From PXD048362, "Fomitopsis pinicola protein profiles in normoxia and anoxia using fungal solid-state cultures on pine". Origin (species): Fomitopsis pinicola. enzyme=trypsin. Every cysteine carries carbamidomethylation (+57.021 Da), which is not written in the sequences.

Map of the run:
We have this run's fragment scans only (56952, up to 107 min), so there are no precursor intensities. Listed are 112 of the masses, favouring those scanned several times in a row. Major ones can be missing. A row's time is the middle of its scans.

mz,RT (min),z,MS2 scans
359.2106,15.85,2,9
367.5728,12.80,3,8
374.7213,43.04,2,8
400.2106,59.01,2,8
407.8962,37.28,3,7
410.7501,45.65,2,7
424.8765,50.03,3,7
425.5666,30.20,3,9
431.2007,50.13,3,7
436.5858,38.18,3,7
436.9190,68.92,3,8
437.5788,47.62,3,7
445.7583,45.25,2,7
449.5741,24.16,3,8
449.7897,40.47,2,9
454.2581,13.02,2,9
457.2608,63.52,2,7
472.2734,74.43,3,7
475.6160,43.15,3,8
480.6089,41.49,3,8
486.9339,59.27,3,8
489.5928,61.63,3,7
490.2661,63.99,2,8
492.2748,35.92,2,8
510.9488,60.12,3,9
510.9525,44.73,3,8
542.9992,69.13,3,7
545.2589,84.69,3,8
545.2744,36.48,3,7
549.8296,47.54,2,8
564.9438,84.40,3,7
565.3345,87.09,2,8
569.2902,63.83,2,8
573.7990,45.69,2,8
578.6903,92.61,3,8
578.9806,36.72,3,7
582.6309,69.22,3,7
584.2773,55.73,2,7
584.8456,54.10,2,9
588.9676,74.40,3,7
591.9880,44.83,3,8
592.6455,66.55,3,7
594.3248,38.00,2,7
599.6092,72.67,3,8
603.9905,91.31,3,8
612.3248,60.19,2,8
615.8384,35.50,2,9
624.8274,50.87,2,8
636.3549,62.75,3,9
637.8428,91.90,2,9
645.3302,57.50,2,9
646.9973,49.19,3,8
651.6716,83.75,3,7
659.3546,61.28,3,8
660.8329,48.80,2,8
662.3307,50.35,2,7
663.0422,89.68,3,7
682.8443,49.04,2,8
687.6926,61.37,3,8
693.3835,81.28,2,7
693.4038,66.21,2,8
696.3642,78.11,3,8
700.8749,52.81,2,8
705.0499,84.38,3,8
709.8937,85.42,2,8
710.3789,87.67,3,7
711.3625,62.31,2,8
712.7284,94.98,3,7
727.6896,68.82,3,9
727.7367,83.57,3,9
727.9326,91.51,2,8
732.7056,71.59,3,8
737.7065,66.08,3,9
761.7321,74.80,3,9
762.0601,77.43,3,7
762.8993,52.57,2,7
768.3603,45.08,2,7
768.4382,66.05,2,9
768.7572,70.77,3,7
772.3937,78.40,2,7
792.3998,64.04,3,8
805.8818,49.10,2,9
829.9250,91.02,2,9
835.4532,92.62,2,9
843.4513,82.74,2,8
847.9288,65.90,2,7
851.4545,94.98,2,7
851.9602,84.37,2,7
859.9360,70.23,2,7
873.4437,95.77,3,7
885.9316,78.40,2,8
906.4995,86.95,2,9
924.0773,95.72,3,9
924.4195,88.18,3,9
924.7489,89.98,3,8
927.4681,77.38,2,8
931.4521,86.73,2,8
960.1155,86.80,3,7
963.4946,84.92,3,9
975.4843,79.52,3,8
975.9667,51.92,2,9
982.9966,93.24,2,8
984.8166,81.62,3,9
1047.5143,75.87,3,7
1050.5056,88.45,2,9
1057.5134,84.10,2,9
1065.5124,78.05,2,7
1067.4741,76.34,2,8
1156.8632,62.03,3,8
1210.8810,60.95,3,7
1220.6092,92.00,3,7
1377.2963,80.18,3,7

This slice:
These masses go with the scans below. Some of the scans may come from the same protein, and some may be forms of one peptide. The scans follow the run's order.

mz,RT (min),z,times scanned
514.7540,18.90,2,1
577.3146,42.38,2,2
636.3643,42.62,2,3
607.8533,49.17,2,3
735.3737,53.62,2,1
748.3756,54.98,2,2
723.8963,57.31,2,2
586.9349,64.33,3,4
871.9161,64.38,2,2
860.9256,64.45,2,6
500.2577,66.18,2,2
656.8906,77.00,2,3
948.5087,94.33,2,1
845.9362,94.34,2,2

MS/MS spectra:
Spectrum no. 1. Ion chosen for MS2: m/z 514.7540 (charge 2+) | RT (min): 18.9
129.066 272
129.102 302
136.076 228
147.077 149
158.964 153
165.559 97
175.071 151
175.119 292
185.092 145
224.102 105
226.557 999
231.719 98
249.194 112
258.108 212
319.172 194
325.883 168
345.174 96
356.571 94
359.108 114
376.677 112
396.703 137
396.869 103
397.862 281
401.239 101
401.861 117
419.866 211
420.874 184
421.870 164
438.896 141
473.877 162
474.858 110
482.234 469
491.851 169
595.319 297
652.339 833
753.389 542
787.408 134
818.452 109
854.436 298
Ion assignments: y1 at 175.119 | y3 at 319.172 | y4 at 482.234 | y5 at 595.319 | y6 at 652.339 | y7 at 753.389 | y8 at 854.436 | b2 at 175.071 | b3-H2O at 258.108 | a2 at 147.077 | imm. Y at 136.076
Rank 1: SSTTGLYGSR, probability 0.99
From: Nuclear protein localization protein 4 (FOMPIDRAFT_1028149, S8G259, Fomitopsis schrenkii)

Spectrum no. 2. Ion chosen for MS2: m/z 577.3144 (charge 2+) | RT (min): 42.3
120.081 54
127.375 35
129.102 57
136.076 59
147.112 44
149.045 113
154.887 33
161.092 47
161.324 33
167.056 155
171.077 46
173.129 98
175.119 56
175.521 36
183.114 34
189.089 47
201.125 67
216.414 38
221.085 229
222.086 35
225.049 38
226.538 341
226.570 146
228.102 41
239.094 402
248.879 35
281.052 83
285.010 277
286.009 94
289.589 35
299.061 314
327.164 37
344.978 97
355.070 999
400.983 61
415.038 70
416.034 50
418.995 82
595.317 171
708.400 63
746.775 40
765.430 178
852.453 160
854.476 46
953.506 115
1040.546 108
Ion assignments: y1 at 175.119 | y5 at 595.317 | y6 at 708.400 | y7 at 765.430 | y8 at 852.453 | y9 at 953.506 | y10 at 1040.546 | b2 at 201.125 | b2-H2O at 183.114 | a2 at 173.129 | imm. Y at 136.076
Rank 1: LSTSGLSYVAR, probability 0.99
From: Ser-Thr-rich glycosyl-phosphatidyl-inositol-anchored membrane family-domain-containing protein (FOMPIDRAFT_1023988, S8FEU7, Fomitopsis schrenkii)

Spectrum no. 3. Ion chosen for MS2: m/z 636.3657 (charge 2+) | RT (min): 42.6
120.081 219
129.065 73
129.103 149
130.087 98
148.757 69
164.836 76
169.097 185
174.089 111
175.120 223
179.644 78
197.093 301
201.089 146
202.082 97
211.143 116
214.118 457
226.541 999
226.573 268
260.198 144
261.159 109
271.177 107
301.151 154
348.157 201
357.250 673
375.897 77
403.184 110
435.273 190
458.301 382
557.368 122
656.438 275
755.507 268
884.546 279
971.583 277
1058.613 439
Ion assignments: y2 at 260.198 | y3 at 357.250 | y4 at 458.301 | y5 at 557.368 | y6 at 656.438 | y7 at 755.507 | y8 at 884.546 | y9 at 971.583 | y10 at 1058.613 | b2 at 214.118 | b3 at 301.151 | y1-H2O at 129.103 | y1-NH3 at 130.087 | b2-NH3 at 197.093 | internal-NS-CO at 174.089 | internal-NS at 202.082 | internal-PL at 211.143 | internal-SSEV at 403.184
Rank 1: VNSSEVVVTPLK, probability 0.99
From: Glucose-6-phosphate 1-epimerase (FOMPIDRAFT_1157441, S8EGT8, Fomitopsis schrenkii)

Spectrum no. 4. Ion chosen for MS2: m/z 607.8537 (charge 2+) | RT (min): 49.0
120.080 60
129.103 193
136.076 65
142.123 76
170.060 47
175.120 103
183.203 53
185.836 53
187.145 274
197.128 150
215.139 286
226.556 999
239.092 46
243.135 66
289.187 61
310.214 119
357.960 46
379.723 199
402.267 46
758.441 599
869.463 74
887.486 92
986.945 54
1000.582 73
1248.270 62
Ion assignments: y3 at 289.187 | y4 at 402.267 | y8 at 758.441 | y8++ at 379.723 | y9 at 887.486 | b2 at 215.139 | y1-H2O at 129.103 | y9-H2O at 869.463 | b2-H2O at 197.128 | b3-H2O at 310.214 | a2 at 187.145 | internal-LE at 243.135
Rank 1: LTLEPTASIAAK, probability 0.90
From: Glucose-6-phosphate 1-epimerase (FOMPIDRAFT_1157441, S8EGT8, Fomitopsis schrenkii)

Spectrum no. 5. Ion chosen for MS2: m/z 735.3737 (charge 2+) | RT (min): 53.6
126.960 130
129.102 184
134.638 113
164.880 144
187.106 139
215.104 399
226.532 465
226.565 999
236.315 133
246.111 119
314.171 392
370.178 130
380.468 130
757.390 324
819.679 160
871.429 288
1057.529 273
Ion assignments: y7 at 757.390 | y8 at 871.429 | b2 at 215.104 | b3 at 314.171 | y1-H2O at 129.102 | a2 at 187.106
Rank 1: DVVVWNPQQEGAK, probability 0.90
From: Glucose-6-phosphate 1-epimerase (FOMPIDRAFT_1157441, S8EGT8, Fomitopsis schrenkii)

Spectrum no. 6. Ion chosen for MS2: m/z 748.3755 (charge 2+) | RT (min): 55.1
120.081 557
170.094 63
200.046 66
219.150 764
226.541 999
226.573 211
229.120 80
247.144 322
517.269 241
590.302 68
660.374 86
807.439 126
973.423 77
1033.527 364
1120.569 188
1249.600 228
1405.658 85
Ion assignments: y6 at 660.374 | y7 at 807.439 | y9 at 1033.527 | y9++ at 517.269 | y10 at 1120.569 | y11 at 1249.600 | b2 at 247.144 | a2 at 219.150 | internal-VE at 229.120 | imm. F at 120.081
Rank 1: FVESPEFNTNLAK, probability 0.90
From: Protein phosphatase 2A regulatory B subunit (FOMPIDRAFT_68442, S8FYH2, Fomitopsis schrenkii)

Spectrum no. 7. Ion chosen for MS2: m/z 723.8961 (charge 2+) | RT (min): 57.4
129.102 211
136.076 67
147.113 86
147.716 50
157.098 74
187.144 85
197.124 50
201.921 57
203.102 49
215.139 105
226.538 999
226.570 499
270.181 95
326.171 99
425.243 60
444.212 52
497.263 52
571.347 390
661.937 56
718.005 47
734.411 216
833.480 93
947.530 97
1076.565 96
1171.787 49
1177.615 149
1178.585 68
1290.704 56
Ion assignments: y1 at 147.113 | y5 at 571.347 | y6 at 734.411 | y7 at 833.480 | y8 at 947.530 | y9 at 1076.565 | y10 at 1177.615 | y11 at 1290.704 | b2 at 157.098 | b3 at 270.181 | a2 at 129.102 | internal-IT-CO at 187.144 | internal-IT at 215.139 | internal-PEV at 326.171 | internal-PEVV at 425.243 | internal-TENV at 444.212 | imm. Y at 136.076
Rank 1: GVITENVYPEVVK, probability 0.99
From: Protein phosphatase 2A regulatory B subunit (FOMPIDRAFT_68442, S8FYH2, Fomitopsis schrenkii)

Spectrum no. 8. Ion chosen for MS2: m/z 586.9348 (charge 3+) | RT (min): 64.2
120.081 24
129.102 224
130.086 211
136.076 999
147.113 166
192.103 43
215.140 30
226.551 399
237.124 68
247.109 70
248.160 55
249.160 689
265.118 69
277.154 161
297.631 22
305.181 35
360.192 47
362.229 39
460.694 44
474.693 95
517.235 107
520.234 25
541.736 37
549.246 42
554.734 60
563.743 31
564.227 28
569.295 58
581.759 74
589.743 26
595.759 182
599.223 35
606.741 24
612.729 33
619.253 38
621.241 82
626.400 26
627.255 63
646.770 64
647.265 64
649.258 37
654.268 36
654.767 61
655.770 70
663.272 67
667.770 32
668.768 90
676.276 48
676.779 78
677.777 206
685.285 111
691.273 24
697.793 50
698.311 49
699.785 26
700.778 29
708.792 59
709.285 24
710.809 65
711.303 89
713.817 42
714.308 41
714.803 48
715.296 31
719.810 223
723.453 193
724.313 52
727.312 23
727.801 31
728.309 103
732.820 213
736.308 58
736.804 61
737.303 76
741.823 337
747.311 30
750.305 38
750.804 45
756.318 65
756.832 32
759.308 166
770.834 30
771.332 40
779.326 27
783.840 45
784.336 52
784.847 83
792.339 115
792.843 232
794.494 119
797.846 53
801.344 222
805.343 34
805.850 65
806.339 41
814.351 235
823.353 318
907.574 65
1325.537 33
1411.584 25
Ion assignments: y1 at 147.113 | y2 at 248.160 | y3 at 305.181 | y5 at 569.295 | y9++ at 563.743 | y11++ at 685.285 | y12++ at 741.823 | y13++ at 823.353 | b2 at 277.154 | y1-H2O at 129.102 | y1-NH3 at 130.086 | y9-H2O++ at 554.734 | y10-H2O++ at 619.253 | y11-H2O++ at 676.276 | y11-NH3++ at 676.779 | y12-H2O++ at 732.820 | y13-H2O++ at 814.351 | a2 at 249.160 | internal-YT-CO at 237.124 | internal-YT-H2O at 247.109 | internal-YT at 265.118 | imm. Y at 136.076
Rank 1: LYINEYNIEYTGTK with a calcium ion in place of two protons (+37.947 Da) (unlocalised), probability 0.90
From: Beta-xylanase (DAEQUDRAFT_728114, A0A165PK06, Daedalea quercina)

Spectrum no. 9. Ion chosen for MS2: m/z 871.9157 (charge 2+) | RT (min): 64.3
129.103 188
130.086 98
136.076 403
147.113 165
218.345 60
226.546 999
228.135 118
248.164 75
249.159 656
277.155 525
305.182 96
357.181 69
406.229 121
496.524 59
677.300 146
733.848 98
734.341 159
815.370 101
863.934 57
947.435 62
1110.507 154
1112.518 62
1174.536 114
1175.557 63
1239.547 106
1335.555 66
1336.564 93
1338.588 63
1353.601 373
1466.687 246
Compared with scan 8, this peptide measures about 15.97 Da lighter. The peaks in common include scan 8's b2, y1, y2 and y3. Shifted by that mass, divided by the ion's charge: that scan's y11++ to 677.300, y12++ to 733.848, y13++ to 815.370.
Ion assignments: y1 at 147.113 | y2 at 248.164 | y3 at 305.182 | y4 at 406.229 | y8 at 947.435 | y9 at 1110.507 | y10 at 1239.547 | y11 at 1353.601 | y11++ at 677.300 | y12 at 1466.687 | y12++ at 733.848 | y13++ at 815.370 | b2 at 277.155 | b9 at 1174.536 | y1-H2O at 129.103 | y1-NH3 at 130.086 | y11-NH3 at 1336.564 | a2 at 249.159 | internal-IN at 228.135 | imm. Y at 136.076
Rank 1: LYINEYNIEYTGTK + a sodium ion in place of a proton (+21.982 Da) (site open), probability 0.90
From: Beta-xylanase (DAEQUDRAFT_728114, A0A165PK06, Daedalea quercina)

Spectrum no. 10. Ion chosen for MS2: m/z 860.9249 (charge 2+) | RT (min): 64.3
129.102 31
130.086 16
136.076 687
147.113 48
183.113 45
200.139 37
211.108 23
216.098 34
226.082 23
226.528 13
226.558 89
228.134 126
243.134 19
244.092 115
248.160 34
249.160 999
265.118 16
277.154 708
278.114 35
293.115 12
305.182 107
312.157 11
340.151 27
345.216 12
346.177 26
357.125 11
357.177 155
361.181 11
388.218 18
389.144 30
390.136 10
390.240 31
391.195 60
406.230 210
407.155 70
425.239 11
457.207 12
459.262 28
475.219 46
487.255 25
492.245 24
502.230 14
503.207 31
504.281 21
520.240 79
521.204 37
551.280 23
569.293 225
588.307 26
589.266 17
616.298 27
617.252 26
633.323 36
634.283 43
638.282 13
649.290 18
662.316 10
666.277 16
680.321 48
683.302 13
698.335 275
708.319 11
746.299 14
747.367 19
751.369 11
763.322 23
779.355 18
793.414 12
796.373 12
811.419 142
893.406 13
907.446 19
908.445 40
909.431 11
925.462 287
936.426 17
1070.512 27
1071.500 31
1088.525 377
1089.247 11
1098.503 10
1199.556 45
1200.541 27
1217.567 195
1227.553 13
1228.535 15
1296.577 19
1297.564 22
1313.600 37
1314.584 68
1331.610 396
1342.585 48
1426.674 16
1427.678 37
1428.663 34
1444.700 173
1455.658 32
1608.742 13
Against scan 9, the neutral mass is about 21.98 Da lighter. The peaks in common include that scan's b2, y1, y2, y3 and y4. Shifted by that mass: that scan's y8 to 925.462, y9 to 1088.525, y10 to 1217.567, y11 to 1331.610, y12 to 1444.700.
Ion assignments: y1 at 147.113 | y2 at 248.160 | y3 at 305.182 | y4 at 406.230 | y5 at 569.293 | y6 at 698.335 | y7 at 811.419 | y8 at 925.462 | y9 at 1088.525 | y10 at 1217.567 | y11 at 1331.610 | y12 at 1444.700 | b2 at 277.154 | b3 at 390.240 | b4 at 504.281 | b5 at 633.323 | y1-H2O at 129.102 | y1-NH3 at 130.086 | y4-H2O at 388.218 | y5-H2O at 551.280 | y6-H2O at 680.321 | y7-H2O at 793.414 | y8-H2O at 907.446 | y9-H2O at 1070.512 | y9-NH3 at 1071.500 | y10-H2O at 1199.556 | y10-NH3 at 1200.541 | y11-H2O at 1313.600 | y11-NH3 at 1314.584 | y12-H2O at 1426.674 | y12-NH3 at 1427.678 | b4-NH3 at 487.255 | b5-NH3 at 616.298 | b6-NH3 at 779.355 | b7-NH3 at 893.406 | a2 at 249.160 | internal-IN-CO at 200.139 | internal-NE-CO at 216.098 | internal-NE-H2O at 226.082 | internal-IN at 228.134 | internal-IE at 243.134 | internal-NE at 244.092 | internal-YT at 265.118 | internal-YN at 278.114 | internal-EY at 293.115 | internal-INE at 357.177 | internal-NEY-H2O at 389.144 | internal-YIN at 391.195 | internal-NEY at 407.155 | internal-YINE at 520.240 | imm. Y at 136.076
Rank 1: LYINEYNIEYTGTK, probability 0.99
From: Beta-xylanase (DAEQUDRAFT_728114, A0A165PK06, Daedalea quercina)

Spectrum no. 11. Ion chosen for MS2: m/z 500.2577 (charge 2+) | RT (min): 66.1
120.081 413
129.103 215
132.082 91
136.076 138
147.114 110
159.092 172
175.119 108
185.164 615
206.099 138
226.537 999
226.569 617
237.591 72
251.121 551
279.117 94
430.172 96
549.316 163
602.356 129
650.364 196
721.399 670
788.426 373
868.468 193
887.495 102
Ion assignments: y1 at 175.119 | y4 at 549.316 | y5 at 650.364 | y6 at 721.399 | y7 at 868.468 | b2 at 279.117 | a2 at 251.121 | imm. F at 120.081
Rank 1: MFATNLFR, probability 0.99
From: Protein phosphatase 2A regulatory B subunit (FOMPIDRAFT_68442, S8FYH2, Fomitopsis schrenkii)

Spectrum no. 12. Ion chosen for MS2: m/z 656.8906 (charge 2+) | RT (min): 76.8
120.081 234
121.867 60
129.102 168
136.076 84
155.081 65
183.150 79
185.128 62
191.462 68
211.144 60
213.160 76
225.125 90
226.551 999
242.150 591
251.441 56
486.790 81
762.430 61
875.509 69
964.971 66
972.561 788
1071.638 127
Ion assignments: y6 at 762.430 | y7 at 875.509 | y8 at 972.561 | y8++ at 486.790 | y9 at 1071.638 | b2 at 242.150 | b2-NH3 at 225.125 | internal-PL-CO at 183.150 | internal-IA at 185.128 | internal-PL at 211.144 | imm. F at 120.081
Rank 1: IQVPLFQQIAR, probability 0.65; else IQVPLFQQLAR, probability 0.25
From: Protein phosphatase 2A regulatory B subunit (FOMPIDRAFT_68442, S8FYH2, Fomitopsis schrenkii)

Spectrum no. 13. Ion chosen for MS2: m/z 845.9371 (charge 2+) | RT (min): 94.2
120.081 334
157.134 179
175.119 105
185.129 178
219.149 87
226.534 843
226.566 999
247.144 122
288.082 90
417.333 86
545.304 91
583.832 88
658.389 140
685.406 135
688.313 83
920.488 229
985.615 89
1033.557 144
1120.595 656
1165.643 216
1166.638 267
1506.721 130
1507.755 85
Ion assignments: y1 at 175.119 | y4 at 545.304 | y5 at 658.389 | y7 at 920.488 | y8 at 1033.557 | y9 at 1120.595 | y13 at 1506.721 | b2 at 185.129 | a2 at 157.134 | internal-DDG at 288.082 | imm. F at 120.081
Rank 1: ALDDGVSLFDIELQR, probability 0.99
From: Ser-Thr-rich glycosyl-phosphatidyl-inositol-anchored membrane family-domain-containing protein (FOMPIDRAFT_1023988, S8FEU7, Fomitopsis schrenkii)

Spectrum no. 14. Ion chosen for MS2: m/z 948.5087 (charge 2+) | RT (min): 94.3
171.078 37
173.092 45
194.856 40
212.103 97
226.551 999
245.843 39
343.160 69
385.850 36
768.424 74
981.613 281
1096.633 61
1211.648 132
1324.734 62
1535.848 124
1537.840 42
Ion assignments: y9 at 981.613 | y10 at 1096.633 | y11 at 1211.648 | y12 at 1324.734 | y14 at 1535.848 | y14++ at 768.424 | b2 at 173.092 | b4-H2O at 343.160
Rank 1: TATSPNLDDPALLDALIR, probability 0.90
From: Nuclear protein localization protein 4 (FOMPIDRAFT_1028149, S8G259, Fomitopsis schrenkii)

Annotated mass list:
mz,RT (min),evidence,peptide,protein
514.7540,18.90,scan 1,SSTTGLYGSR,Nuclear protein localization protein 4 (S8G259)
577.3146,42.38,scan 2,LSTSGLSYVAR,Ser-Thr-rich glycosyl-phosphatidyl-inositol-anchored membrane family-domain-containing protein (S8FEU7)
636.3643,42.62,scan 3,VNSSEVVVTPLK,Glucose-6-phosphate 1-epimerase (S8EGT8)
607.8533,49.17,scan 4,LTLEPTASIAAK,Glucose-6-phosphate 1-epimerase (S8EGT8)
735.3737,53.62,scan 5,DVVVWNPQQEGAK,Glucose-6-phosphate 1-epimerase (S8EGT8)
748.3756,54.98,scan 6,FVESPEFNTNLAK,Protein phosphatase 2A regulatory B subunit (S8FYH2)
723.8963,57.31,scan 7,GVITENVYPEVVK,Protein phosphatase 2A regulatory B subunit (S8FYH2)
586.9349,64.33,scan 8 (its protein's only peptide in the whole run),"LYINEYNIEYTGTK and a calcium ion in place of two protons (+37.947 Da), position not fixed by the fragments",Beta-xylanase (A0A165PK06) (rests on one peptide)
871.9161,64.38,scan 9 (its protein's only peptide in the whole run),LYINEYNIEYTGTK with a sodium ion in place of a proton (+21.982 Da) (unlocalised),Beta-xylanase (A0A165PK06) (rests on one peptide)
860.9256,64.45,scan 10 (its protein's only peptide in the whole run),LYINEYNIEYTGTK,Beta-xylanase (A0A165PK06) (rests on one peptide)
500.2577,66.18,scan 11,MFATNLFR,Protein phosphatase 2A regulatory B subunit (S8FYH2)
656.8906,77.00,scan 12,IQVPLFQQIAR (I or L uncertain),Protein phosphatase 2A regulatory B subunit (S8FYH2)
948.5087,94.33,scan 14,TATSPNLDDPALLDALIR,Nuclear protein localization protein 4 (S8G259)
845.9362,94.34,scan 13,ALDDGVSLFDIELQR,Ser-Thr-rich glycosyl-phosphatidyl-inositol-anchored membrane family-domain-containing protein (S8FEU7)

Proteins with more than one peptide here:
- Scans 1 and 14: 2 peptides of Nuclear protein localization protein 4 (FOMPIDRAFT_1028149, S8G259, Fomitopsis schrenkii). These scans cover residues 370-379 and 559-576 of its 664 residues.
- Scans 2 and 13: 2 peptides of Ser-Thr-rich glycosyl-phosphatidyl-inositol-anchored membrane family-domain-containing protein (FOMPIDRAFT_1023988, S8FEU7, Fomitopsis schrenkii). These scans cover residues 55-80 of its 194 residues.
- Scans 3, 4 and 5: 3 peptides of Glucose-6-phosphate 1-epimerase (FOMPIDRAFT_1157441, S8EGT8, Fomitopsis schrenkii). These scans cover residues 110-121, 168-179 and 238-250 of its 292 residues.
- Scans 6, 7, 11 and 12: 4 peptides of Protein phosphatase 2A regulatory B subunit (FOMPIDRAFT_68442, S8FYH2, Fomitopsis schrenkii). These scans cover residues 82-102, 141-153 and 320-330 of its 557 residues.